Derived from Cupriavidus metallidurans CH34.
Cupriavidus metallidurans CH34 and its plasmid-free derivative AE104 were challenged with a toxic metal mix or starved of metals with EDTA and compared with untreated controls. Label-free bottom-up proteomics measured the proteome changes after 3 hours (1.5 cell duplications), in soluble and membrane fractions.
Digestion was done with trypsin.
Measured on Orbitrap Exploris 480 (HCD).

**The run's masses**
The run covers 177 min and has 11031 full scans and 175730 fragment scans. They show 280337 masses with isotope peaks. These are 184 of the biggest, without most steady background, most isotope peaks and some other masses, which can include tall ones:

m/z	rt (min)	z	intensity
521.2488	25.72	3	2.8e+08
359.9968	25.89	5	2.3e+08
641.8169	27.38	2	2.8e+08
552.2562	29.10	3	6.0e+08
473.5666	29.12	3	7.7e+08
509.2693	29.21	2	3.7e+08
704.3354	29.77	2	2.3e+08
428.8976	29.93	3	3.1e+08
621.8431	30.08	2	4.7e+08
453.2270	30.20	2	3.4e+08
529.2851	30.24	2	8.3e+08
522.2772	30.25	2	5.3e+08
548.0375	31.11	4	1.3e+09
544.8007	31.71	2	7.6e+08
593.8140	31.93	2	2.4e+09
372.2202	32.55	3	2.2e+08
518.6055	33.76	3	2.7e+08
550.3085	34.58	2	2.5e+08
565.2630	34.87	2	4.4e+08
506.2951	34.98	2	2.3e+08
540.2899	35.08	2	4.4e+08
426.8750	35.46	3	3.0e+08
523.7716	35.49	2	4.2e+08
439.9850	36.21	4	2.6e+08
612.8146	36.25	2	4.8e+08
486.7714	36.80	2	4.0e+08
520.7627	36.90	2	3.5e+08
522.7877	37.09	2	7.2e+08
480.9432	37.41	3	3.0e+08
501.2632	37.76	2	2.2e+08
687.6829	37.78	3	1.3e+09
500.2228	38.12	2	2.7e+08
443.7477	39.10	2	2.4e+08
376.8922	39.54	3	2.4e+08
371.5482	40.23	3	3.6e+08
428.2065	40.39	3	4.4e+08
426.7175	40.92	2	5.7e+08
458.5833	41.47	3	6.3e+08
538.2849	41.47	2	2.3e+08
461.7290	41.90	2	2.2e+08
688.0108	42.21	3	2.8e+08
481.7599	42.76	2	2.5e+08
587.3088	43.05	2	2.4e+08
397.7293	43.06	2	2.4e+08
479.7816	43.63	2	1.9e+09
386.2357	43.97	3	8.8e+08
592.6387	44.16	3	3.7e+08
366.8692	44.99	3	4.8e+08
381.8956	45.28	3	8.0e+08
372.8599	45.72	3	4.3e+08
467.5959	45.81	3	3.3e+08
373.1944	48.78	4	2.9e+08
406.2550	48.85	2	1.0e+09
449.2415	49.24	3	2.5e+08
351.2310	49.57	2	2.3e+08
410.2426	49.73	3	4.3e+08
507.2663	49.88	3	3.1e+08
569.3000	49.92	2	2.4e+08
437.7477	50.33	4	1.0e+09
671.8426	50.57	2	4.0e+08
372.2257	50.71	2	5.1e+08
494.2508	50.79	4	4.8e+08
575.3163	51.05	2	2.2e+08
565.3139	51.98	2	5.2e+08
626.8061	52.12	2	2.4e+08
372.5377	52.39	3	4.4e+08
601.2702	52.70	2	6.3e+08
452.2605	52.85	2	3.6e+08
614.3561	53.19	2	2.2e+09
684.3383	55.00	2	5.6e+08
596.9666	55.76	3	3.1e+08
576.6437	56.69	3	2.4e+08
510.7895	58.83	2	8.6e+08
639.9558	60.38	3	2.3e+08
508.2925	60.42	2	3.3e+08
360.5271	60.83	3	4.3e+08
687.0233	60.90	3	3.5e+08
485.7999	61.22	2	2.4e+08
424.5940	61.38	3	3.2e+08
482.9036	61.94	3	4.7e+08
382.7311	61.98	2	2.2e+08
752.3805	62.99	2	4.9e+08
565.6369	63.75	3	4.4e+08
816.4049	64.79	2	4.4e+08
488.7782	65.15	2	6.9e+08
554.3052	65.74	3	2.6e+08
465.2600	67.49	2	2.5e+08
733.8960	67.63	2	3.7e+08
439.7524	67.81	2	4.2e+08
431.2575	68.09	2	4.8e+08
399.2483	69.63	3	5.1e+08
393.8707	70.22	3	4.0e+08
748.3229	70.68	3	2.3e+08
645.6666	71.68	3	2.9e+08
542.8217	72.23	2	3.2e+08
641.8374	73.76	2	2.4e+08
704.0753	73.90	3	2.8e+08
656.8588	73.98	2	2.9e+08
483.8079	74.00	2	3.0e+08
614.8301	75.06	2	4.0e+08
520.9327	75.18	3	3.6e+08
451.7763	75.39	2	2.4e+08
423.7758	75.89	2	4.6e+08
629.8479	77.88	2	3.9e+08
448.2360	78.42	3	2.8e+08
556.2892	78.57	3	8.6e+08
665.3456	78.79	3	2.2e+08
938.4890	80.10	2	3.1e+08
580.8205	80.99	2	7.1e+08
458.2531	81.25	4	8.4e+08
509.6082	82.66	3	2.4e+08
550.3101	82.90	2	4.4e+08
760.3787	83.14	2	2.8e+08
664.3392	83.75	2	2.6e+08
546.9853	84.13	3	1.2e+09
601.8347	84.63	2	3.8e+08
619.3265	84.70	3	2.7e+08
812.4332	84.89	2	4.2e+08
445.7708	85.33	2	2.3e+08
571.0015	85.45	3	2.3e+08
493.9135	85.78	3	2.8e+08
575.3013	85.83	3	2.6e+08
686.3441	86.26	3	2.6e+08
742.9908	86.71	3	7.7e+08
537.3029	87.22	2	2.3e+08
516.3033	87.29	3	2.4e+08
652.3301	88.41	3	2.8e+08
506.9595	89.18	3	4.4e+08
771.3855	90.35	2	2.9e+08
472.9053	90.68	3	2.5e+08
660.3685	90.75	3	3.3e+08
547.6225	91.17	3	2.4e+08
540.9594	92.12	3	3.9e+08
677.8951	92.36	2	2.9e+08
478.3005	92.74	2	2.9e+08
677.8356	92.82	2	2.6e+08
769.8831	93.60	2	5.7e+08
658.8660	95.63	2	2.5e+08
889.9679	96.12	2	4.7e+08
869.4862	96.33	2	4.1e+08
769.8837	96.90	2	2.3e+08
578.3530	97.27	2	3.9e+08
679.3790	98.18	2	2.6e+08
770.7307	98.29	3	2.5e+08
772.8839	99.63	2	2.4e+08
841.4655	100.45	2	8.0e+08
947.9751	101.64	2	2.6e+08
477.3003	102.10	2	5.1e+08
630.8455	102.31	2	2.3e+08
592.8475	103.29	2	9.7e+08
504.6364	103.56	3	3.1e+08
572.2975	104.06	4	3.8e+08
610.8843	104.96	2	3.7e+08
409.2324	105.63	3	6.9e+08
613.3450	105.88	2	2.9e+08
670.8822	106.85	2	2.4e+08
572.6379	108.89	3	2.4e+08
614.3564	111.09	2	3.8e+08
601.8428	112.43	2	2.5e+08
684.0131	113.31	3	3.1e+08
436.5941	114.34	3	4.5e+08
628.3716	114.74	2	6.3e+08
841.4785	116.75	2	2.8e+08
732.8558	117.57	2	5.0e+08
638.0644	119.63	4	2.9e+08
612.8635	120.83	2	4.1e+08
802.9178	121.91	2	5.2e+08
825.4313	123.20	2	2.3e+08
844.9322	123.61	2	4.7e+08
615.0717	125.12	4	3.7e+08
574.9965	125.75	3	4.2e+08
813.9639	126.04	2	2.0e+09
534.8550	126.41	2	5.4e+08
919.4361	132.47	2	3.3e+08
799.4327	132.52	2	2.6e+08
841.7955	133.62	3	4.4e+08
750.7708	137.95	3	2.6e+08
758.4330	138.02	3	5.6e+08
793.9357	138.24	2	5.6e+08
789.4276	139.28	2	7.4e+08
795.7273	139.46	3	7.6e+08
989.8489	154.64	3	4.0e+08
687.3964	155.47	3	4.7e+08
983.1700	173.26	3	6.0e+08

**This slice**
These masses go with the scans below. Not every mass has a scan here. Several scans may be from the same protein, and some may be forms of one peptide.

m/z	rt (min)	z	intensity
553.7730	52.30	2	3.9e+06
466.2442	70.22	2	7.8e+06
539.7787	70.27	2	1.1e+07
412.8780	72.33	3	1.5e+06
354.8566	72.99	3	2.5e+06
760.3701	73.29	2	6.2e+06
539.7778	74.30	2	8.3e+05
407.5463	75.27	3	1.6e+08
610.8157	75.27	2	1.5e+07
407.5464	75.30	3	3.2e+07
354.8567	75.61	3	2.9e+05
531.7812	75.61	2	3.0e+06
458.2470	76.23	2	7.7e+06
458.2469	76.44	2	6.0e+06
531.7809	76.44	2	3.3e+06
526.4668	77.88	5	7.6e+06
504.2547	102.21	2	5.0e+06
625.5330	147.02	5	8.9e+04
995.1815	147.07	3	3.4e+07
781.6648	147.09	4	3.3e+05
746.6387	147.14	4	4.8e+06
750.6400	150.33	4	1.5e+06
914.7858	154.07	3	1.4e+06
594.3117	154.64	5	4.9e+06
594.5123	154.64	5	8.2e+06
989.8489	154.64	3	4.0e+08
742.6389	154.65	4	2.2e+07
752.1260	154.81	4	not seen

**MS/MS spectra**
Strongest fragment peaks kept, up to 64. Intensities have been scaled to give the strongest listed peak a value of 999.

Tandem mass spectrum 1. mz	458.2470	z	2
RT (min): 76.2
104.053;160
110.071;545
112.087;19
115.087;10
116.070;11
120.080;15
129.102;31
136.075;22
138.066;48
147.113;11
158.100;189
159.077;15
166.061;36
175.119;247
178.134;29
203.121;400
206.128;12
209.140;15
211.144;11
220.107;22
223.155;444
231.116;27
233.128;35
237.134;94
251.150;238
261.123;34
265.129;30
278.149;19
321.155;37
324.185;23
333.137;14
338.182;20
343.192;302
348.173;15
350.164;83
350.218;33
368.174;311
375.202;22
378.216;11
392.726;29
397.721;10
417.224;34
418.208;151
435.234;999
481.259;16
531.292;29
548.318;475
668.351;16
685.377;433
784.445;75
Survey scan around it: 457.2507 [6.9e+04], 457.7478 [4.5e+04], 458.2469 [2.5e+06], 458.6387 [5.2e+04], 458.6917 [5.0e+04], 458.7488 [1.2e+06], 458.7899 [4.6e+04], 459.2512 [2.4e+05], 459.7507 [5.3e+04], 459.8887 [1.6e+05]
ID: MVHIPYR (confidence 99%)
From: Extra-cytoplasmic Solute Receptor protein (bug, Q1LR19)
Peak labels: 104.053 is Imm-M, 110.071 is Imm-H, 112.087 is Imm-R-NH3, 136.075 is Imm-Y, 175.119 is y1, 203.121 is a2, 209.140 is internal VH-CO, 211.144 is internal IP, 223.155 is internal HI-CO, 231.116 is b2, 233.128 is internal PY-CO, 237.134 is internal VH, 251.150 is internal HI, 261.123 is internal PY, 321.155 is y2-NH3, 338.182 is y2, 343.192 is y5(2+), 350.164 is b3-H2O, 350.218 is internal VHI, 368.174 is b3, 392.726 is y6(2+), 417.224 is y3-H2O, 418.208 is y3-NH3, 435.234 is y3, 481.259 is b4, 531.292 is y4-NH3, 548.318 is y4, 668.351 is y5-NH3, 685.377 is y5, 784.445 is y6

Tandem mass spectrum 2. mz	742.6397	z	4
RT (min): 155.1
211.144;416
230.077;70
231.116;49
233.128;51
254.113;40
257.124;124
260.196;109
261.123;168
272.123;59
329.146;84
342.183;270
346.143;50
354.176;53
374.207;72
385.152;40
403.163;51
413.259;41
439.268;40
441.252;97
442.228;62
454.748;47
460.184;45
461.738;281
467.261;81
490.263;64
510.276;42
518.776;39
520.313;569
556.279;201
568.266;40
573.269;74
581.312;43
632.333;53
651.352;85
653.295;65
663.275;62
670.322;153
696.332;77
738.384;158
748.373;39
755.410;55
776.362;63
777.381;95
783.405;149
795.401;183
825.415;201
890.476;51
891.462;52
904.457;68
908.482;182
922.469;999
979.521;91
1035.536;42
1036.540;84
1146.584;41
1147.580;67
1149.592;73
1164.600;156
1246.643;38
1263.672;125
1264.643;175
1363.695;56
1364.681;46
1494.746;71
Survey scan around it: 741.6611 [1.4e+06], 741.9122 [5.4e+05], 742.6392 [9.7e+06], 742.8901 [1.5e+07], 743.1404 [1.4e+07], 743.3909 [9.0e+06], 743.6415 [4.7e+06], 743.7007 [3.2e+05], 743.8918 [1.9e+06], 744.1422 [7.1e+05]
ID: GAGPALNDVLAGQVPIMVDNLPSSMPYIK (confidence 99%)
From: Extra-cytoplasmic Solute Receptor protein (bug, Q1LR19)
Peak labels: 211.144 is internal PI, 230.077 is internal ND, 231.116 is internal MV, 233.128 is internal PY-CO, 254.113 is internal PSS-H2O, 257.124 is internal AGQ, 260.196 is y2, 261.123 is internal PY, 272.123 is internal PSS, 329.146 is internal NDV, 342.183 is internal PIM, 346.143 is internal MVD, 354.176 is b5, 374.207 is internal PYI, 403.163 is internal PSSM, 439.268 is a6, 441.252 is internal VPIM, 442.228 is internal LNDV, 460.184 is internal MVDN, 461.738 is y8(2+), 467.261 is b6, 520.313 is y4, 556.279 is internal PIMVD, 651.352 is y5, 663.275 is internal PSSMPY, 670.322 is internal PIMVDN, 696.332 is b8, 738.384 is y6, 777.381 is b9-H2O, 795.401 is b9, 825.415 is y7, 890.476 is b10-H2O, 891.462 is b10-NH3, 904.457 is y8-H2O, 908.482 is b10, 922.469 is y8, 979.521 is b11, 1036.540 is b12, 1146.584 is b13-H2O, 1147.580 is b13-NH3, 1149.592 is y10, 1164.600 is b13, 1246.643 is b14-NH3, 1263.672 is b14, 1363.695 is y12, 1494.746 is y13

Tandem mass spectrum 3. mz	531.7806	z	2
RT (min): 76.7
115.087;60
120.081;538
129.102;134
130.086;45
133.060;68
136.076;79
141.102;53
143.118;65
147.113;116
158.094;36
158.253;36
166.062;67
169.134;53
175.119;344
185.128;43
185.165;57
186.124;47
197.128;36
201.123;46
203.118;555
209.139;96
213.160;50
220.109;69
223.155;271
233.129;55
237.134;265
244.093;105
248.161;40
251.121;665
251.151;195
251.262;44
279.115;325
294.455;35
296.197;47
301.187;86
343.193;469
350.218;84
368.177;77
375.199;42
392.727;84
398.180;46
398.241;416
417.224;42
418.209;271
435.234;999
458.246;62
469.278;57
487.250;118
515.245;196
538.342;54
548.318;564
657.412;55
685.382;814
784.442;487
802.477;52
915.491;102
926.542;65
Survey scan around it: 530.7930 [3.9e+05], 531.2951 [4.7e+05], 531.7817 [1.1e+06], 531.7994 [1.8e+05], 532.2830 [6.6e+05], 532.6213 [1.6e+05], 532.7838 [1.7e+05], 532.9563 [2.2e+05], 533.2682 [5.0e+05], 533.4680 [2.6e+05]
Compared with scan 1, this peptide measures about 147.07 Da heavier. Recurring here: scan 1's y1, y3, y4, y5, y5(2+), y6 and y6(2+). Moved by the same mass: scan 1's b3 to 515.245 (b4 here).
ID: FMVHIPYR (confidence 99%)
From: Extra-cytoplasmic Solute Receptor protein (bug, Q1LR19)
Peak labels: 120.081 is Imm-F, 136.076 is Imm-Y, 158.094 is y1-NH3, 175.119 is y1, 209.139 is internal VH-CO, 223.155 is internal HI-CO, 237.134 is internal VH, 251.121 is a2, 251.151 is internal HI, 279.115 is b2, 343.193 is y5(2+), 350.218 is internal VHI, 368.177 is internal MVH, 392.727 is y6(2+), 417.224 is y3-H2O, 418.209 is y3-NH3, 435.234 is y3, 458.246 is y7(2+), 487.250 is a4, 515.245 is b4, 548.318 is y4, 685.382 is y5, 784.442 is y6, 915.491 is y7

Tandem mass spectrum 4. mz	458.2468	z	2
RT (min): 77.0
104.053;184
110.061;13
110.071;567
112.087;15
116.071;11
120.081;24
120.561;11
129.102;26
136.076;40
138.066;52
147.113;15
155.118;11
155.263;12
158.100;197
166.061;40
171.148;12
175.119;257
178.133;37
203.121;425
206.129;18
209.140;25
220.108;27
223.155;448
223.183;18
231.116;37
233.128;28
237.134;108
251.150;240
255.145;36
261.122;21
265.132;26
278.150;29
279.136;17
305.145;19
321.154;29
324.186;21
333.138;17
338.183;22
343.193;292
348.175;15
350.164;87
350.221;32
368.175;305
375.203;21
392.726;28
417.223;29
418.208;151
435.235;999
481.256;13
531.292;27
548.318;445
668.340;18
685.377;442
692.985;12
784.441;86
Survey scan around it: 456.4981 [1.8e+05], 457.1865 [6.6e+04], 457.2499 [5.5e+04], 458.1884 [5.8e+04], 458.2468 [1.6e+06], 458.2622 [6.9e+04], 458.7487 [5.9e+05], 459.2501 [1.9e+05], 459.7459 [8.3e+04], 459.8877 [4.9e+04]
Same precursor as scan 1. Shared peaks include that scan's y1, y2, y3, y4, y5, y5(2+), y6 and y6(2+).
ID: MVHIPYR (confidence 99%)
From: Extra-cytoplasmic Solute Receptor protein (bug, Q1LR19)
Peak labels: 104.053 is Imm-M, 110.071 is Imm-H, 112.087 is Imm-R-NH3, 136.076 is Imm-Y, 175.119 is y1, 203.121 is a2, 209.140 is internal VH-CO, 223.155 is internal HI-CO, 231.116 is b2, 233.128 is internal PY-CO, 237.134 is internal VH, 251.150 is internal HI, 261.122 is internal PY, 321.154 is y2-NH3, 338.183 is y2, 343.193 is y5(2+), 350.164 is b3-H2O, 350.221 is internal VHI, 368.175 is b3, 392.726 is y6(2+), 417.223 is y3-H2O, 418.208 is y3-NH3, 435.235 is y3, 481.256 is b4, 531.292 is y4-NH3, 548.318 is y4, 685.377 is y5, 784.441 is y6

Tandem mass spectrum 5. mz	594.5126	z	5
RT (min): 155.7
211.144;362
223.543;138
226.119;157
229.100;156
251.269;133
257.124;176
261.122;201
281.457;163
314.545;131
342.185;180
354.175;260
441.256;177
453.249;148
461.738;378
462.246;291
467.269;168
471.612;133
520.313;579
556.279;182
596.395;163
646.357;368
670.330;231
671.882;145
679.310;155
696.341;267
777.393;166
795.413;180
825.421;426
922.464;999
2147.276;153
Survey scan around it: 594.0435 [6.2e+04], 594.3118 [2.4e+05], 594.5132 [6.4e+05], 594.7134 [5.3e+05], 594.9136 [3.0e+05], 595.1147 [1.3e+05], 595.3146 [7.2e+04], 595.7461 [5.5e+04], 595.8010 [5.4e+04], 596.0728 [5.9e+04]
ID: GAGPALNDVLAGQVPIMVDNLPSSMPYIK isolated at M+1 (confidence 90%)
From: Extra-cytoplasmic Solute Receptor protein (bug, Q1LR19)
Peak labels: 211.144 is internal PI, 226.119 is internal AGP, 229.100 is internal MP, 257.124 is internal AGQ, 261.122 is internal PY, 342.185 is internal PIM, 354.175 is b5, 441.256 is internal VPIM, 461.738 is y8(2+), 467.269 is b6, 520.313 is y4, 556.279 is internal PIMVD, 679.310 is b8-NH3, 696.341 is b8, 777.393 is b9-H2O, 795.413 is b9, 825.421 is y7, 922.464 is y8

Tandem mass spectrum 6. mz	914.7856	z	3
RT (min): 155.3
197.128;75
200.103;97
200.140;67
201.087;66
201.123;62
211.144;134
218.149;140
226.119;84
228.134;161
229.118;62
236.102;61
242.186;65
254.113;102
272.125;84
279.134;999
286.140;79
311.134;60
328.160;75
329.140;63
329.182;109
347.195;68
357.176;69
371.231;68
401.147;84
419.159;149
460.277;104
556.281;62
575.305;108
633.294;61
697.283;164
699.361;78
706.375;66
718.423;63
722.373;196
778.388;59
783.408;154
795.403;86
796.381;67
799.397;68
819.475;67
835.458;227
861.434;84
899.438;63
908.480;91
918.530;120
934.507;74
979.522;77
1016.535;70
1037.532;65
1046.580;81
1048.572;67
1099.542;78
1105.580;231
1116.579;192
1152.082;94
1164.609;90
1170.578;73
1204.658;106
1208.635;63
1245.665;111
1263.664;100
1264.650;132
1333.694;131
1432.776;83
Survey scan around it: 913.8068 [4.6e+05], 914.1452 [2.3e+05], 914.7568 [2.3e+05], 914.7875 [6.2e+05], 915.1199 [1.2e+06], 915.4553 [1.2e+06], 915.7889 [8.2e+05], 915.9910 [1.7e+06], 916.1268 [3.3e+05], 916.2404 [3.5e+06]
Compared with scan 2, the neutral mass is about 225.19 Da lighter. Shared peaks include scan 2's b9, b10, b11, b13 and b14. Shifted by that mass: scan 2's y8 to 697.283 (y6 here).
ID: GAGPALNDVLAGQVPIMVDNLPSSM[+15.9949]PY (confidence 85%)
From: Extra-cytoplasmic Solute Receptor protein (bug, Q1LR19)
Peak labels: 226.119 is internal AGP, 254.113 is internal PSS-H2O, 272.125 is internal PSS, 279.134 is y2, 419.159 is internal PSSM[+15.9949], 556.281 is internal PIMVD, 697.283 is y6, 795.403 is b9, 908.480 is b10, 979.522 is b11, 1164.609 is b13, 1245.665 is b14-H2O, 1263.664 is b14

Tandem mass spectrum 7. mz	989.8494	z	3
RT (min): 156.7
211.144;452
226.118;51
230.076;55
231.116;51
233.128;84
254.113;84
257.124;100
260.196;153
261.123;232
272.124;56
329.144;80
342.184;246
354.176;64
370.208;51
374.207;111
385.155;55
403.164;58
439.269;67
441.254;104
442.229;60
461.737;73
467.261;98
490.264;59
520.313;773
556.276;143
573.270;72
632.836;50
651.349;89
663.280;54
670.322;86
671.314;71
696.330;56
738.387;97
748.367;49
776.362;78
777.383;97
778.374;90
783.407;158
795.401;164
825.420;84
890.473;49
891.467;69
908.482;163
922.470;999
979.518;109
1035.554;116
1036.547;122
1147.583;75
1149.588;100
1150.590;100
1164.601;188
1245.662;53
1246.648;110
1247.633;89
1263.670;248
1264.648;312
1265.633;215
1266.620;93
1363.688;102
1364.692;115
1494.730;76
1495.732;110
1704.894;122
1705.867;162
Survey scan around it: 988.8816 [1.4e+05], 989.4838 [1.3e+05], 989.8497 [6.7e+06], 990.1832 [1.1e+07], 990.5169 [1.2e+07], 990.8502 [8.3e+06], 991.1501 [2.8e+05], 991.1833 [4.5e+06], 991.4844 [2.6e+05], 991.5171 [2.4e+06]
Same neutral mass as scan 2, in a different charge state, but 2 min later. Recurring here: scan 2's y5, y6, y7, y8, y8(2+), y10, y12 and y13.
ID: GAGPALNDVLAGQVPIMVDNLPSSMPYIK (confidence 99%)
From: Extra-cytoplasmic Solute Receptor protein (bug, Q1LR19)
Peak labels: 211.144 is internal PI, 226.118 is internal AGP, 230.076 is internal ND, 231.116 is internal MV, 233.128 is internal PY-CO, 254.113 is internal PSS-H2O, 257.124 is internal AGQ, 260.196 is y2, 261.123 is internal PY, 272.124 is internal PSS, 329.144 is internal NDV, 342.184 is internal PIM, 354.176 is b5, 370.208 is internal LAGQ, 374.207 is internal PYI, 403.164 is internal PSSM, 439.269 is a6, 441.254 is internal VPIM, 442.229 is internal LNDV, 461.737 is y8(2+), 467.261 is b6, 520.313 is y4, 556.276 is internal PIMVD, 651.349 is y5, 663.280 is internal PSSMPY, 670.322 is internal PIMVDN, 696.330 is b8, 738.387 is y6, 777.383 is b9-H2O, 778.374 is b9-NH3, 795.401 is b9, 825.420 is y7, 890.473 is b10-H2O, 891.467 is b10-NH3, 908.482 is b10, 922.470 is y8, 979.518 is b11, 1035.554 is y9, 1036.547 is b12, 1147.583 is b13-NH3, 1149.588 is y10, 1150.590 is y10 M+1, 1164.601 is b13, 1245.662 is b14-H2O, 1246.648 is b14-NH3, 1263.670 is b14, 1363.688 is y12, 1364.692 is y12 M+1, 1494.730 is y13, 1495.732 is y13 M+1

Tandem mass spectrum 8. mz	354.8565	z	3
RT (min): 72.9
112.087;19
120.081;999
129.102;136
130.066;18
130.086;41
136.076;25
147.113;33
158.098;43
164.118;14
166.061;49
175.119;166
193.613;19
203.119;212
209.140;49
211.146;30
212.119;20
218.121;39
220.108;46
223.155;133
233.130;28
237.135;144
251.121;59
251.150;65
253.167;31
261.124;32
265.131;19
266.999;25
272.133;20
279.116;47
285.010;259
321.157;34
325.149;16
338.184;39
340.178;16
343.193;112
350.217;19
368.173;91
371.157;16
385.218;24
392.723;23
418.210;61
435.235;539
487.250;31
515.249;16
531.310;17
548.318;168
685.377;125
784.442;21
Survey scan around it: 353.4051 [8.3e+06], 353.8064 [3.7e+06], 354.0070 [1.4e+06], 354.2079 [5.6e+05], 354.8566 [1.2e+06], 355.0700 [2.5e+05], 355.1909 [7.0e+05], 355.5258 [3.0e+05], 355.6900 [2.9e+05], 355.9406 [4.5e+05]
The same neutral mass as scan 3, in a different charge state, but 4 min earlier. Shared peaks include scan 3's b4, y1, y3, y4, y5, y5(2+), y6 and y6(2+).
ID: FMVHIPYR (confidence 99%)
From: Extra-cytoplasmic Solute Receptor protein (bug, Q1LR19)
Peak labels: 112.087 is Imm-R-NH3, 120.081 is Imm-F, 136.076 is Imm-Y, 175.119 is y1, 209.140 is internal VH-CO, 211.146 is internal IP, 218.121 is y3(2+), 223.155 is internal HI-CO, 233.130 is internal PY-CO, 237.135 is internal VH, 251.121 is a2, 251.150 is internal HI, 261.124 is internal PY, 279.116 is b2, 321.157 is y2-NH3, 338.184 is y2, 343.193 is y5(2+), 350.217 is internal VHI, 368.173 is internal MVH, 392.723 is y6(2+), 418.210 is y3-NH3, 435.235 is y3, 487.250 is a4, 515.249 is b4, 548.318 is y4, 685.377 is y5, 784.442 is y6

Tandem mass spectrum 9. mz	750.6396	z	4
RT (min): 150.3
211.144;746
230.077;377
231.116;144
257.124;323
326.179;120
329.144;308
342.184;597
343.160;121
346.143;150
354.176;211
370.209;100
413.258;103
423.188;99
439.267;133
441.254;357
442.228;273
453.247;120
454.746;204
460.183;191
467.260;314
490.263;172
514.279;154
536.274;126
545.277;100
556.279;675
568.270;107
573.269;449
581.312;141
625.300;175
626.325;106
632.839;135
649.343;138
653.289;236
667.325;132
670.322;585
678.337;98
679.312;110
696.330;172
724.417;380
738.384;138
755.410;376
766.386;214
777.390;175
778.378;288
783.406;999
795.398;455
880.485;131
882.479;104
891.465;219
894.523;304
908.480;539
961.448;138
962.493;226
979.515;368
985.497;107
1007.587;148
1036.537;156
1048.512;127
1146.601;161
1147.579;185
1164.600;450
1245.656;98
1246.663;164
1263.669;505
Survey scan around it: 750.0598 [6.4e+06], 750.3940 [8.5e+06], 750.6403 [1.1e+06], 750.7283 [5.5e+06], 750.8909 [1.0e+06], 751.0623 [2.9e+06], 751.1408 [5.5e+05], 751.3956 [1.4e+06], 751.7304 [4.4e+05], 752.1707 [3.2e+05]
Relative to scan 2, this peptide measures about 32.00 Da heavier. Recurring here: that scan's b6, b8, b9, b10, b11, b12, b13 and b14.
ID: GAGPALNDVLAGQVPIM[+15.9949]VDNLPSSM[+15.9949]PYIK (confidence 90%)
From: Extra-cytoplasmic Solute Receptor protein (bug, Q1LR19)
Peak labels: 257.124 is internal AGQ, 329.144 is internal NDV, 343.160 is internal LND, 354.176 is b5, 370.209 is internal LAGQ, 439.267 is a6, 442.228 is internal LNDV, 467.260 is b6, 696.330 is b8, 777.390 is b9-H2O, 778.378 is b9-NH3, 795.398 is b9, 880.485 is a10, 908.480 is b10, 962.493 is b11-NH3, 979.515 is b11, 1036.537 is b12, 1147.579 is b13-NH3, 1164.600 is b13, 1245.656 is b14-H2O, 1263.669 is b14

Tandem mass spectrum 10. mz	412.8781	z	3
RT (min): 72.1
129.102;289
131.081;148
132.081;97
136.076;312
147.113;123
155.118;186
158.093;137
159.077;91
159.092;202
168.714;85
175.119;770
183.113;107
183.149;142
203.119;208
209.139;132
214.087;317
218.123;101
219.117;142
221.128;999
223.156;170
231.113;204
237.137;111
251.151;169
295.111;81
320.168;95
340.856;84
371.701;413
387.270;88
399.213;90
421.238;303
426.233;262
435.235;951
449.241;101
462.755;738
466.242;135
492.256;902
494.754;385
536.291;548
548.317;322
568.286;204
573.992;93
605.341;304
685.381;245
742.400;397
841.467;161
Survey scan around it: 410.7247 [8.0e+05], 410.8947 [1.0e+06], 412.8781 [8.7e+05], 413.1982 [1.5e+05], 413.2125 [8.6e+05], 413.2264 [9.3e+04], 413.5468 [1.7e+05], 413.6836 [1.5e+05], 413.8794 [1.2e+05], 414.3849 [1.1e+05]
Compared with scan 8, this peptide measures about 174.06 Da heavier. The peaks in common include scan 8's y1, y3, y3(2+) and y4.
ID: TFM[+15.9949]VH[+57.0215]IPYR (confidence 70%)
From: Extra-cytoplasmic Solute Receptor protein (bug, Q1LR19), if the peptide is right
Peak labels: 136.076 is Imm-Y, 158.093 is y1-NH3, 175.119 is y1, 218.123 is y3(2+), 221.128 is a2, 231.113 is b2-H2O, 295.111 is internal FM[+15.9949], 371.701 is y5(2+), 421.238 is y6(2+), 435.235 is y3, 462.755 is y7-CH4SO(2+), 494.754 is y7(2+), 536.291 is y8-CH4SO(2+), 548.317 is y4, 568.286 is y8(2+), 742.400 is y5, 841.467 is y6

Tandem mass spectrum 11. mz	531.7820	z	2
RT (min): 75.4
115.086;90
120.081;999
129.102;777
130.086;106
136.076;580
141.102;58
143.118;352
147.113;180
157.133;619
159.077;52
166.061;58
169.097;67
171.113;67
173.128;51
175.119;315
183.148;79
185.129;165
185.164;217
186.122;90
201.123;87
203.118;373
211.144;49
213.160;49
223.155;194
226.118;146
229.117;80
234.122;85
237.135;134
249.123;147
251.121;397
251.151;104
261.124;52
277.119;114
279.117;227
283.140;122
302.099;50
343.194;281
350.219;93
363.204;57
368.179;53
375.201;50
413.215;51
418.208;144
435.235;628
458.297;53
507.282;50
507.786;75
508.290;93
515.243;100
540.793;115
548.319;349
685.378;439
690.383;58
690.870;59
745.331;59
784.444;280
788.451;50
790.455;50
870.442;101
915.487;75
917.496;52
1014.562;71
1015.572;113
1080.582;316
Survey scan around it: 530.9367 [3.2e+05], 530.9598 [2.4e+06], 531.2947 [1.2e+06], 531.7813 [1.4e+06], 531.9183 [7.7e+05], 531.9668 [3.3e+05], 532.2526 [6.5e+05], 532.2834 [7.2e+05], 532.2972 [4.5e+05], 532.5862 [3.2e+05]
Same neutral mass as scan 8, at another charge, but 3 min later. The peaks in common include scan 8's b2, b4, y1, y3, y4, y5, y5(2+) and y6.
ID: FMVHIPYR (confidence 99%)
From: Extra-cytoplasmic Solute Receptor protein (bug, Q1LR19)
Peak labels: 120.081 is Imm-F, 136.076 is Imm-Y, 175.119 is y1, 183.148 is internal IP-CO, 211.144 is internal IP, 223.155 is internal HI-CO, 237.135 is internal VH, 249.123 is b4-H2O(2+), 251.121 is a2, 251.151 is internal HI, 261.124 is internal PY, 279.117 is b2, 343.194 is y5(2+), 350.219 is internal VHI, 418.208 is y3-NH3, 435.235 is y3, 515.243 is b4, 548.319 is y4, 685.378 is y5, 784.444 is y6, 915.487 is y7

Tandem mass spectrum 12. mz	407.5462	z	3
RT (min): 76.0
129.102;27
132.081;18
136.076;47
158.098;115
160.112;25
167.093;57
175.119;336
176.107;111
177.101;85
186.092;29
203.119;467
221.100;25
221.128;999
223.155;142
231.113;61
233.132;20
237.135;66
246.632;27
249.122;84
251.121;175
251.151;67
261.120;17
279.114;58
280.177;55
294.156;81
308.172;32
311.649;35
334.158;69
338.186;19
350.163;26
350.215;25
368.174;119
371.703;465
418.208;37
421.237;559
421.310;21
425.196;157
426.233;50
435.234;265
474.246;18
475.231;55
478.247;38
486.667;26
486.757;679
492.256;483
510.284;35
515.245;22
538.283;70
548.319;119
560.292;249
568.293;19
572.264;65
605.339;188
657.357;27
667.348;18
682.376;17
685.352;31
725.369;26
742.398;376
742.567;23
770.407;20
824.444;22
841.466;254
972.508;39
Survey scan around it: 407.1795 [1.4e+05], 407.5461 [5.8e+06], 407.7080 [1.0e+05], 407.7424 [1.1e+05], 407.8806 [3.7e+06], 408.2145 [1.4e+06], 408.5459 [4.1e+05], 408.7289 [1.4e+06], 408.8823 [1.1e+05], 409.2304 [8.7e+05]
ID: no reliable match

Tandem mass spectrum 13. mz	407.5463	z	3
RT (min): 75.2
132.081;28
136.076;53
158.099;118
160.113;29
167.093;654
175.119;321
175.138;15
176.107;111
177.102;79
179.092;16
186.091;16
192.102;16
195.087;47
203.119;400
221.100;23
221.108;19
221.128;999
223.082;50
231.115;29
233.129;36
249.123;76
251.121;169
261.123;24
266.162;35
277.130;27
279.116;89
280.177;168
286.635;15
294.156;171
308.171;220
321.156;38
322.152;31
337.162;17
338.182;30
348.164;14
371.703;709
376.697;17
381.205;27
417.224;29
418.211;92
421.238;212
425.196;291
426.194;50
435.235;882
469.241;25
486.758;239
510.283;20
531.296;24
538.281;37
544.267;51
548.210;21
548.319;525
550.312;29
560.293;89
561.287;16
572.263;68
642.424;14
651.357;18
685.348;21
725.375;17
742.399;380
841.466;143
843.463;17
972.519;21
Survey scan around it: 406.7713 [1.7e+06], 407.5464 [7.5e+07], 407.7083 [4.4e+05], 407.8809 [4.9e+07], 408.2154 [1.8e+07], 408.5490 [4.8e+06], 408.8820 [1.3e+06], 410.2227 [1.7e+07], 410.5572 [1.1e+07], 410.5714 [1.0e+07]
Relative to scan 11, this peptide measures about 158.07 Da heavier. Shared peaks include that scan's y1, y3 and y4.
ID: TFMVH[+57.0215]IPYR (confidence 90%)
From: Extra-cytoplasmic Solute Receptor protein (bug, Q1LR19)
Peak labels: 136.076 is Imm-Y, 175.119 is y1, 221.128 is a2, 231.115 is b2-H2O, 233.129 is internal PY-CO, 249.123 is b2, 251.121 is internal FM-CO, 261.123 is internal PY, 266.162 is internal VH[+57.0215]-CO, 279.116 is internal FM, 280.177 is internal H[+57.0215]I-CO, 294.156 is internal VH[+57.0215], 308.171 is internal H[+57.0215]I, 321.156 is y2-NH3, 337.162 is b5(2+), 338.182 is y2, 371.703 is y5(2+), 417.224 is y3-H2O, 418.211 is y3-NH3, 421.238 is y6(2+), 425.196 is internal MVH[+57.0215], 435.235 is y3, 486.758 is y7(2+), 531.296 is y4-NH3, 538.281 is internal MVH[+57.0215]I, 548.319 is y4, 560.293 is y8(2+), 572.263 is internal FMVH[+57.0215], 725.375 is y5-NH3, 742.399 is y5, 841.466 is y6

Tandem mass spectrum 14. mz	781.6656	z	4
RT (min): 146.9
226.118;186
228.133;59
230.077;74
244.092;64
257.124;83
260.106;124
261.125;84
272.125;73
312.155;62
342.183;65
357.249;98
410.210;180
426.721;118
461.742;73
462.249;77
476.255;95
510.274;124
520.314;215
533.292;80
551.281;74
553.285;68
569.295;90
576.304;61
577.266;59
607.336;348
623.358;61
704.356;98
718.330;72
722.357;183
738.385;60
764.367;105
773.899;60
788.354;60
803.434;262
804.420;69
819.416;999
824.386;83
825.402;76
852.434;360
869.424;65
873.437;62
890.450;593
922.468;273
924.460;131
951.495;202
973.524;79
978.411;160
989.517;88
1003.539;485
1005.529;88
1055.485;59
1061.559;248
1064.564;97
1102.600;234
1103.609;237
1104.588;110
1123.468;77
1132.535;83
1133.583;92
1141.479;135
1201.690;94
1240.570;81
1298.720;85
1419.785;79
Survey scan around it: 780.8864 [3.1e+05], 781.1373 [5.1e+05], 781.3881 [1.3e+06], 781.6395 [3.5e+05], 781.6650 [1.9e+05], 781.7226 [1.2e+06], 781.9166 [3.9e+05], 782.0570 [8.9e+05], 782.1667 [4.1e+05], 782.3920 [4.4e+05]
Relative to scan 2, this peptide measures about 156.10 Da heavier. Recurring here: that scan's y4, y6, y7, y8 and y8(2+). Shifted by that mass: scan 2's b5 to 510.274 (b6 here), b6 to 623.358 (b7 here), b8 to 852.434 (b9 here), b9 to 951.495 (b10 here), b10 to 1064.564 (b11 here).
ID: RGAGPALNDVLAGQVPIMVDNLPSSMPYIK (confidence 90%)
From: Extra-cytoplasmic Solute Receptor protein (bug, Q1LR19)
Peak labels: 226.118 is internal AGP, 257.124 is internal AGQ, 272.125 is internal PSS, 342.183 is b4, 426.721 is b9(2+), 461.742 is y8(2+), 476.255 is b10(2+), 510.274 is b6, 520.314 is y4, 623.358 is b7, 738.385 is y6, 804.420 is y14(2+), 825.402 is y7, 852.434 is b9, 922.468 is y8, 951.495 is b10, 1064.564 is b11, 1419.785 is b15

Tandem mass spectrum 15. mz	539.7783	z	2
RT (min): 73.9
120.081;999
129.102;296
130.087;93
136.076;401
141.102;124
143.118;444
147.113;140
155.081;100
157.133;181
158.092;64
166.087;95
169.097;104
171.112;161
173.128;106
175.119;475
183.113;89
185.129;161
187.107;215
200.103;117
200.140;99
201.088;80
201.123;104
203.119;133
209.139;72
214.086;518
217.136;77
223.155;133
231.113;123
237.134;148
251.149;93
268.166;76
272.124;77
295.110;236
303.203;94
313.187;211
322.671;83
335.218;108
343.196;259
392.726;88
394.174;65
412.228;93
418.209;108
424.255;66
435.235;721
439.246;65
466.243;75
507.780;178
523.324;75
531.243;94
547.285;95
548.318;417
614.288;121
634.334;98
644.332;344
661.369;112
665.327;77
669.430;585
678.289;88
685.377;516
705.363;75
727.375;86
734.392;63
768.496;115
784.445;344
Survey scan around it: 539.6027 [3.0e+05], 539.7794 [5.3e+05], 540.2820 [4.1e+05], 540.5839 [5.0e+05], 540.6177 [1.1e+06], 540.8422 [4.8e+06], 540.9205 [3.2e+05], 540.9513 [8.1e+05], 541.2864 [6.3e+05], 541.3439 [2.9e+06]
Compared with scan 11, the neutral mass is about 15.99 Da heavier. Recurring here: that scan's y1, y3, y4, y5, y5(2+) and y6. Shifted by that mass: that scan's b2 to 295.110, b4 to 531.243.
ID: FM[+15.9949]VHIPYR (confidence 99%)
From: Extra-cytoplasmic Solute Receptor protein (bug, Q1LR19)
Peak labels: 120.081 is Imm-F, 136.076 is Imm-Y, 158.092 is y1-NH3, 175.119 is y1, 209.139 is internal VH-CO, 223.155 is internal HI-CO, 231.113 is b2-CH4SO, 237.134 is internal VH, 251.149 is internal HI, 295.110 is b2, 343.196 is y5(2+), 392.726 is y6(2+), 394.174 is b3, 418.209 is y3-NH3, 435.235 is y3, 466.243 is y7(2+), 507.780 is p-CH4SO(2+), 531.243 is b4, 548.318 is y4, 685.377 is y5, 784.445 is y6

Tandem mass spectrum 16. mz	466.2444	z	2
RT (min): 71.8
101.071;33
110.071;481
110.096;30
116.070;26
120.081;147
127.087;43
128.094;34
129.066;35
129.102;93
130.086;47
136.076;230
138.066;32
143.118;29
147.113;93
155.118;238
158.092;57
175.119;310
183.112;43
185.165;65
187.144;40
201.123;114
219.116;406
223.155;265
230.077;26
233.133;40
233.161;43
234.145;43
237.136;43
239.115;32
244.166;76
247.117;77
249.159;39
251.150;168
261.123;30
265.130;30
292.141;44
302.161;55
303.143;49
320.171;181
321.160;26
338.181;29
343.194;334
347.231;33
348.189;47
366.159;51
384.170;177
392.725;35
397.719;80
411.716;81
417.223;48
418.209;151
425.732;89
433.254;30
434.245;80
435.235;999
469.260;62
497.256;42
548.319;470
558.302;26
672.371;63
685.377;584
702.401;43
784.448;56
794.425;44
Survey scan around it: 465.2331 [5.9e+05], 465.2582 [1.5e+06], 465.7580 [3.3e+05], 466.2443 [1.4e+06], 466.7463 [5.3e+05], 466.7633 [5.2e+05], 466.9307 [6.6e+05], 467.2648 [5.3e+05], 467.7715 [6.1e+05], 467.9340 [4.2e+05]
Relative to scan 1, the neutral mass is about 15.99 Da heavier. Shared peaks include that scan's y1, y2, y3, y4, y5, y5(2+), y6 and y6(2+). Moved by the same mass: that scan's b3 to 384.170, b4 to 497.256.
ID: M[+15.9949]VHIPYR (confidence 99%)
From: Extra-cytoplasmic Solute Receptor protein (bug, Q1LR19)
Peak labels: 110.071 is Imm-H, 136.076 is Imm-Y, 158.092 is y1-NH3, 175.119 is y1, 183.112 is b2-CH4SO, 219.116 is a2, 223.155 is internal HI-CO, 237.136 is internal VH, 251.150 is internal HI, 261.123 is internal PY, 320.171 is y2-H2O, 338.181 is y2, 343.194 is y5(2+), 366.159 is b3-H2O, 384.170 is b3, 392.725 is y6(2+), 417.223 is y3-H2O, 418.209 is y3-NH3, 433.254 is b4-CH4SO, 434.245 is p-CH4SO(2+), 435.235 is y3, 469.260 is a4, 497.256 is b4, 548.319 is y4, 685.377 is y5, 784.448 is y6

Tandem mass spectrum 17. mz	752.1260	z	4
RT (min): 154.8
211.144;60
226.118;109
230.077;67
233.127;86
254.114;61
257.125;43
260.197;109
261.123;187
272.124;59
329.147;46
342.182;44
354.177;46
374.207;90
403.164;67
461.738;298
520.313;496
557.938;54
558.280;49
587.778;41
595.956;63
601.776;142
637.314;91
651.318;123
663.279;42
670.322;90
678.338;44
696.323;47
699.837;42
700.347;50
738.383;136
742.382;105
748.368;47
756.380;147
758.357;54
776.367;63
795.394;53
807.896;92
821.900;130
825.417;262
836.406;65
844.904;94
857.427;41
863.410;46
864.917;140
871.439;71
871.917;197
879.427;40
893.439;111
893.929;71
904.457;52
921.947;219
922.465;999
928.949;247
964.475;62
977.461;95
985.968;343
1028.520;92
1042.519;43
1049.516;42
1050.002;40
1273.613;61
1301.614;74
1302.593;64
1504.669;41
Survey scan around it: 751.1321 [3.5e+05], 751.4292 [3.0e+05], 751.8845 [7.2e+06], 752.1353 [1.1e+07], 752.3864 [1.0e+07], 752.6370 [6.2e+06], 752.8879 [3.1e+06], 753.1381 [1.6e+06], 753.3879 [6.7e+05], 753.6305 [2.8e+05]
ID: unidentified

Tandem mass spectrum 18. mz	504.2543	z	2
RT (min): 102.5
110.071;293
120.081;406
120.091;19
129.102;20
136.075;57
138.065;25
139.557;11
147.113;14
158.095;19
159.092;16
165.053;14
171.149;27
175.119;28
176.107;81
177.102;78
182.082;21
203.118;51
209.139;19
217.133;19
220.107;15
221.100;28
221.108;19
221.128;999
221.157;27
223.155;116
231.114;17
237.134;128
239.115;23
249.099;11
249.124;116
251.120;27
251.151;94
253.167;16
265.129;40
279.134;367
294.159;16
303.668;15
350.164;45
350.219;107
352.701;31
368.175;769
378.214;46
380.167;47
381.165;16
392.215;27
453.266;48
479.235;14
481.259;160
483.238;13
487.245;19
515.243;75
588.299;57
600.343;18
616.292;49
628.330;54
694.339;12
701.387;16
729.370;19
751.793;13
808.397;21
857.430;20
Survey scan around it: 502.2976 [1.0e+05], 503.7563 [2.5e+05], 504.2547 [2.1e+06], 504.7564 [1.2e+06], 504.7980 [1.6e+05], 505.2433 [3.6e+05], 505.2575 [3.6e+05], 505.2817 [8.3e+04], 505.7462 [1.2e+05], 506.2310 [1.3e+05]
ID: TFMVHIPY (confidence 98%)
From: Extra-cytoplasmic Solute Receptor protein (bug, Q1LR19)
Peak labels: 110.071 is Imm-H, 120.081 is Imm-F, 136.075 is Imm-Y, 182.082 is y1, 209.139 is internal VH-CO, 221.128 is a2, 223.155 is internal HI-CO, 231.114 is b2-H2O, 237.134 is internal VH, 249.124 is b2, 251.151 is internal HI, 279.134 is y2, 350.219 is internal VHI, 368.175 is internal MVH, 380.167 is b3, 392.215 is y3, 479.235 is b4, 481.259 is internal MVHI, 515.243 is internal FMVH, 588.299 is a5, 616.292 is b5, 729.370 is b6

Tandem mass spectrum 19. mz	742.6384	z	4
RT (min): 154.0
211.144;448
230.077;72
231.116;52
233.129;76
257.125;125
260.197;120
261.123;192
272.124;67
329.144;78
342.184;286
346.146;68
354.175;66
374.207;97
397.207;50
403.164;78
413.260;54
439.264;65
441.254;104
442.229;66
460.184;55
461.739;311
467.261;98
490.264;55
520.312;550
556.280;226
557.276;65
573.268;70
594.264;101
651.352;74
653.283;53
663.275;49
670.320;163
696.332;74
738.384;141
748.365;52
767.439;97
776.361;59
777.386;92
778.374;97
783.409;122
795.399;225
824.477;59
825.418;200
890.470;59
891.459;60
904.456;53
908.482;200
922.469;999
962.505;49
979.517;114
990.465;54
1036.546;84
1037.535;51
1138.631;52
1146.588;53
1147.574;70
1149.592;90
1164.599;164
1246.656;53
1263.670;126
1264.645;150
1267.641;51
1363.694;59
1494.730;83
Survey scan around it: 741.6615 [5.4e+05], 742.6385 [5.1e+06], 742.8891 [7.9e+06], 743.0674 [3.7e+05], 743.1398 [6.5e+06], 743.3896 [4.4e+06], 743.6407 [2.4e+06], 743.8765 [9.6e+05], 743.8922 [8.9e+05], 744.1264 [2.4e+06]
The same neutral mass as scan 7, at another charge, but 3 min earlier. Shared peaks include scan 7's y5, y6, y7, y8, y8(2+), y10, y12 and y13.
ID: GAGPALNDVLAGQVPIMVDNLPSSMPYIK (confidence 99%)
From: Extra-cytoplasmic Solute Receptor protein (bug, Q1LR19)
Peak labels: 211.144 is internal PI, 230.077 is internal ND, 231.116 is internal MV, 233.129 is internal PY-CO, 257.125 is internal AGQ, 260.197 is y2, 261.123 is internal PY, 272.124 is internal PSS, 329.144 is internal NDV, 342.184 is internal PIM, 346.146 is internal MVD, 354.175 is b5, 374.207 is internal PYI, 403.164 is internal PSSM, 439.264 is a6, 441.254 is internal VPIM, 442.229 is internal LNDV, 460.184 is internal MVDN, 461.739 is y8(2+), 467.261 is b6, 520.312 is y4, 556.280 is internal PIMVD, 651.352 is y5, 670.320 is internal PIMVDN, 696.332 is b8, 738.384 is y6, 777.386 is b9-H2O, 778.374 is b9-NH3, 795.399 is b9, 825.418 is y7, 890.470 is b10-H2O, 891.459 is b10-NH3, 904.456 is y8-H2O, 908.482 is b10, 922.469 is y8, 979.517 is b11, 1036.546 is b12, 1146.588 is b13-H2O, 1147.574 is b13-NH3, 1149.592 is y10, 1164.599 is b13, 1263.670 is b14, 1363.694 is y12, 1494.730 is y13

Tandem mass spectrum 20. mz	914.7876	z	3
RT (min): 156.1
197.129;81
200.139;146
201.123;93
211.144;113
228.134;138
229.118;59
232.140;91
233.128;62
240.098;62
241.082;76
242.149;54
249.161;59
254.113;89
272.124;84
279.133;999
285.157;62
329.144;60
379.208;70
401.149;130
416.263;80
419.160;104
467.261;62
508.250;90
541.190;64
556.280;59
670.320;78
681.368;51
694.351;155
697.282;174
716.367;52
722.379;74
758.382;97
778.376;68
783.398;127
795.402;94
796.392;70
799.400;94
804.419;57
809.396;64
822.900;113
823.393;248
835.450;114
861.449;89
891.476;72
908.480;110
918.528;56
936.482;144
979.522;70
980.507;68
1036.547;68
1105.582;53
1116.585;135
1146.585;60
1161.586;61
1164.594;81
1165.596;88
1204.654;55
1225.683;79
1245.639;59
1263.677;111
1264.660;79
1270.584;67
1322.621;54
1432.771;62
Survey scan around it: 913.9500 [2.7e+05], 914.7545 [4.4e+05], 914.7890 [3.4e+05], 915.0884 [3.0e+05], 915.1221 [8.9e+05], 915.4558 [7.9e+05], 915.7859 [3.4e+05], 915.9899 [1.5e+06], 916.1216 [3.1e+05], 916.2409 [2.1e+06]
Same precursor as scan 6. Recurring here: scan 6's b9, b10, b11, b13, b14, y2 and y6.
ID: GAGPALNDVLAGQVPIMVDNLPSSM[+15.9949]PY (confidence 85%)
From: Extra-cytoplasmic Solute Receptor protein (bug, Q1LR19)
Peak labels: 242.149 is internal LAG, 254.113 is internal PSS-H2O, 272.124 is internal PSS, 279.133 is y2, 285.157 is internal GQV, 329.144 is internal NDV, 419.160 is internal PSSM[+15.9949], 467.261 is b6, 556.280 is internal PIMVD, 670.320 is internal PIMVDN, 697.282 is y6, 778.376 is b9-NH3, 795.402 is b9, 908.480 is b10, 979.522 is b11, 1036.547 is b12, 1146.585 is b13-H2O, 1164.594 is b13, 1165.596 is b13 M+1, 1245.639 is b14-H2O, 1263.677 is b14

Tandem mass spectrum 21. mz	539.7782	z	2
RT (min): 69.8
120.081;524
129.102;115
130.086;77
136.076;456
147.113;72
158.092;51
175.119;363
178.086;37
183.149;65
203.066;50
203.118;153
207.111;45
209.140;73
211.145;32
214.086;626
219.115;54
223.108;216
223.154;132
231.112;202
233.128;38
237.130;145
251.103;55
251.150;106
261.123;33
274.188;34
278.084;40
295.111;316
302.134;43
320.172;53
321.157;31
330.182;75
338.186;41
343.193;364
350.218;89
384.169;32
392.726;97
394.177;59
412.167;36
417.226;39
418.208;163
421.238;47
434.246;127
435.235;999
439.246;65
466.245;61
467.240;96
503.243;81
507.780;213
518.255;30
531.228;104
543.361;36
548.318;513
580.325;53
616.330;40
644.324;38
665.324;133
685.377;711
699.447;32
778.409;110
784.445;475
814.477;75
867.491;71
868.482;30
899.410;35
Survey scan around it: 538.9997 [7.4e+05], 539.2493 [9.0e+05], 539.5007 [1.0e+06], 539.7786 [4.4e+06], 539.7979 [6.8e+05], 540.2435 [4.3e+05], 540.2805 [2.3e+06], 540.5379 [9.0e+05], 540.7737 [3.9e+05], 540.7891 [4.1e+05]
The same precursor as scan 15, but 4 min earlier. Shared peaks include scan 15's y1, y3, y4, y5, y5(2+), y6, y6(2+) and y7(2+).
ID: FM[+15.9949]VHIPYR (confidence 99%)
From: Extra-cytoplasmic Solute Receptor protein (bug, Q1LR19)
Peak labels: 120.081 is Imm-F, 136.076 is Imm-Y, 158.092 is y1-NH3, 175.119 is y1, 183.149 is internal IP-CO, 211.145 is internal IP, 223.154 is internal HI-CO, 231.112 is b2-CH4SO, 233.128 is internal PY-CO, 251.150 is internal HI, 261.123 is internal PY, 295.111 is b2, 320.172 is y2-H2O, 321.157 is y2-NH3, 330.182 is b3-CH4SO, 338.186 is y2, 343.193 is y5(2+), 350.218 is internal VHI, 384.169 is internal M[+15.9949]VH, 392.726 is y6(2+), 394.177 is b3, 417.226 is y3-H2O, 418.208 is y3-NH3, 434.246 is y7-CH4SO(2+), 435.235 is y3, 466.245 is y7(2+), 467.240 is b4-CH4SO, 507.780 is p-CH4SO(2+), 548.318 is y4, 580.325 is b5-CH4SO, 616.330 is a5, 644.324 is b5, 685.377 is y5, 784.445 is y6

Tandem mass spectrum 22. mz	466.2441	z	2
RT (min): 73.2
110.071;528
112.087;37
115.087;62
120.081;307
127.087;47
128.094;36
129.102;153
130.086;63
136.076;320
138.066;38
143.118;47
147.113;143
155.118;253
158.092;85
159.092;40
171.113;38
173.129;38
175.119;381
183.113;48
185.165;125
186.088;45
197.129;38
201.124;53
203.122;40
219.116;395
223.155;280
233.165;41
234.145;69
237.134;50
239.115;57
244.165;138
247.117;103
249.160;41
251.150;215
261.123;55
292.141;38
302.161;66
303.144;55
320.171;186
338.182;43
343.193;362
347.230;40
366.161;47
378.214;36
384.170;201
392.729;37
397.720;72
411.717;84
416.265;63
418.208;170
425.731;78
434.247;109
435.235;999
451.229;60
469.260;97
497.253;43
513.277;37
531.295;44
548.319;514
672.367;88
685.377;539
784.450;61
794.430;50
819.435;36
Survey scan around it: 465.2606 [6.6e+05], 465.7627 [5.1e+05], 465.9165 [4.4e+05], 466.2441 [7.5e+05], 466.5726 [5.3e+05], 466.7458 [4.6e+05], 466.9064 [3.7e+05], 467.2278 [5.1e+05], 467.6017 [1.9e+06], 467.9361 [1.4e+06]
The same precursor as scan 16. Shared peaks include scan 16's y1, y2, y3, y4, y5, y5(2+), y6 and y6(2+).
ID: M[+15.9949]VHIPYR (confidence 99%)
From: Extra-cytoplasmic Solute Receptor protein (bug, Q1LR19)
Peak labels: 110.071 is Imm-H, 112.087 is Imm-R-NH3, 136.076 is Imm-Y, 158.092 is y1-NH3, 175.119 is y1, 183.113 is b2-CH4SO, 219.116 is a2, 223.155 is internal HI-CO, 237.134 is internal VH, 251.150 is internal HI, 261.123 is internal PY, 320.171 is y2-H2O, 338.182 is y2, 343.193 is y5(2+), 366.161 is b3-H2O, 384.170 is b3, 392.729 is y6(2+), 418.208 is y3-NH3, 434.247 is p-CH4SO(2+), 435.235 is y3, 469.260 is a4, 497.253 is b4, 531.295 is y4-NH3, 548.319 is y4, 685.377 is y5, 784.450 is y6

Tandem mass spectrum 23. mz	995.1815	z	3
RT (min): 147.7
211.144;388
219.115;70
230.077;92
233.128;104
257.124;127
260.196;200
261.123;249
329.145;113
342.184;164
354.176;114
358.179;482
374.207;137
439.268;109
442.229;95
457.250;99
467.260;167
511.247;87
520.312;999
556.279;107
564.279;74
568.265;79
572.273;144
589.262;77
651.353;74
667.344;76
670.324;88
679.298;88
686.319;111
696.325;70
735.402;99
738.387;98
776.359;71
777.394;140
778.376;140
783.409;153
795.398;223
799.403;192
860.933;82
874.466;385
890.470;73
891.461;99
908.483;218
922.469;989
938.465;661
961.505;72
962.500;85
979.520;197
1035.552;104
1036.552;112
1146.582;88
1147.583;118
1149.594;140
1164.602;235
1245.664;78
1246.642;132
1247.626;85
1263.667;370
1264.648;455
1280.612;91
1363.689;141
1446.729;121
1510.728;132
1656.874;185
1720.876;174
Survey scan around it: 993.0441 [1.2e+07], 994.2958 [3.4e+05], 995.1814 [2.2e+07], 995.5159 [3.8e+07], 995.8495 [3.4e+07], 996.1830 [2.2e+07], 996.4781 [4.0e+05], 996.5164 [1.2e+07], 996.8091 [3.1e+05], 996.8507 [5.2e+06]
Against scan 9, the neutral mass is about 16.01 Da lighter. Recurring here: that scan's b5, b6, b8, b9, b10, b11, b13 and b14.
ID: GAGPALNDVLAGQVPIM[+15.9949]VDNLPSSMPYIK (confidence 99%)
From: Extra-cytoplasmic Solute Receptor protein (bug, Q1LR19)
Peak labels: 211.144 is internal PI, 230.077 is internal ND, 233.128 is internal PY-CO, 257.124 is internal AGQ, 260.196 is y2, 261.123 is internal PY, 329.145 is internal NDV, 354.176 is b5, 358.179 is internal PIM[+15.9949], 374.207 is internal PYI, 439.268 is a6, 442.229 is internal LNDV, 457.250 is internal VPIM[+15.9949], 467.260 is b6, 511.247 is internal PALND, 520.312 is y4, 564.279 is b7-NH3, 572.273 is internal PIM[+15.9949]VD, 651.353 is y5, 679.298 is b8-NH3, 686.319 is internal PIM[+15.9949]VDN, 696.325 is b8, 738.387 is y6, 777.394 is b9-H2O, 778.376 is b9-NH3, 795.398 is b9, 860.933 is y15(2+), 890.470 is b10-H2O, 891.461 is b10-NH3, 908.483 is b10, 922.469 is y8, 961.505 is b11-H2O, 962.500 is b11-NH3, 979.520 is b11, 1035.552 is y9, 1036.552 is y9 M+1, 1146.582 is b13-H2O, 1147.583 is b13-NH3, 1149.594 is y10, 1164.602 is b13, 1245.664 is b14-H2O, 1246.642 is b14-NH3, 1263.667 is b14, 1363.689 is y12, 1446.729 is y13-CH4SO, 1510.728 is y13, 1656.874 is y15-CH4SO, 1720.876 is y15

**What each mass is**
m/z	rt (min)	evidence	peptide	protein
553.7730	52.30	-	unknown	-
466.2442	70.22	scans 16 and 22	M[+15.9949]VHIPYR	bug
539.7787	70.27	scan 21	FM[+15.9949]VHIPYR	bug
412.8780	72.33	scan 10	TFM[+15.9949]VH[+57.0215]IPYR (uncertain)	bug, if the peptide is right
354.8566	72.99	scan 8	FMVHIPYR	bug
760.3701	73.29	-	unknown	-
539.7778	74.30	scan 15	FM[+15.9949]VHIPYR	bug
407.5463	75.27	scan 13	TFMVH[+57.0215]IPYR	bug
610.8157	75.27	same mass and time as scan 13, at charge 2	TFMVH[+57.0215]IPYR	bug
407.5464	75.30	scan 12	unknown	-
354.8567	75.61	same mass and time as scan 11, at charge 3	FMVHIPYR	bug
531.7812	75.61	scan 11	FMVHIPYR	bug
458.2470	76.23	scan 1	MVHIPYR	bug
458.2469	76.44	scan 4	MVHIPYR	bug
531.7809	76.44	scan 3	FMVHIPYR	bug
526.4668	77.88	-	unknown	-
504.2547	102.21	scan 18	TFMVHIPY	bug
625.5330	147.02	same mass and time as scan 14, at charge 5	RGAGPALNDVLAGQVPIMVDNLPSSMPYIK	bug
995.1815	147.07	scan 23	GAGPALNDVLAGQVPIM[+15.9949]VDNLPSSMPYIK	bug
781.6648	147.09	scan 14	RGAGPALNDVLAGQVPIMVDNLPSSMPYIK	bug
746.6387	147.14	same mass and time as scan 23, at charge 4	GAGPALNDVLAGQVPIM[+15.9949]VDNLPSSMPYIK	bug
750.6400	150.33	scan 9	GAGPALNDVLAGQVPIM[+15.9949]VDNLPSSM[+15.9949]PYIK	bug
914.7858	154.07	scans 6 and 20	GAGPALNDVLAGQVPIMVDNLPSSM[+15.9949]PY	bug
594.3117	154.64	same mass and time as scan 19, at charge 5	GAGPALNDVLAGQVPIMVDNLPSSMPYIK	bug
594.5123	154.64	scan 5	GAGPALNDVLAGQVPIMVDNLPSSMPYIK isolated at M+1	bug
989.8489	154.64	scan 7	GAGPALNDVLAGQVPIMVDNLPSSMPYIK	bug
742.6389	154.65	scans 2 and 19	GAGPALNDVLAGQVPIMVDNLPSSMPYIK	bug
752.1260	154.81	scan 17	unknown	-

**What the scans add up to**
- Scans 1, 2, 3, 4, 5, 6, 7, 8, 9, 11, 13, 14, 15, 16, 18, 19, 20, 21, 22 and 23: 7 peptides of Extra-cytoplasmic Solute Receptor protein (bug, Q1LR19). These scans cover residues 179-216 of its 326 residues. Scan 10 may belong here too.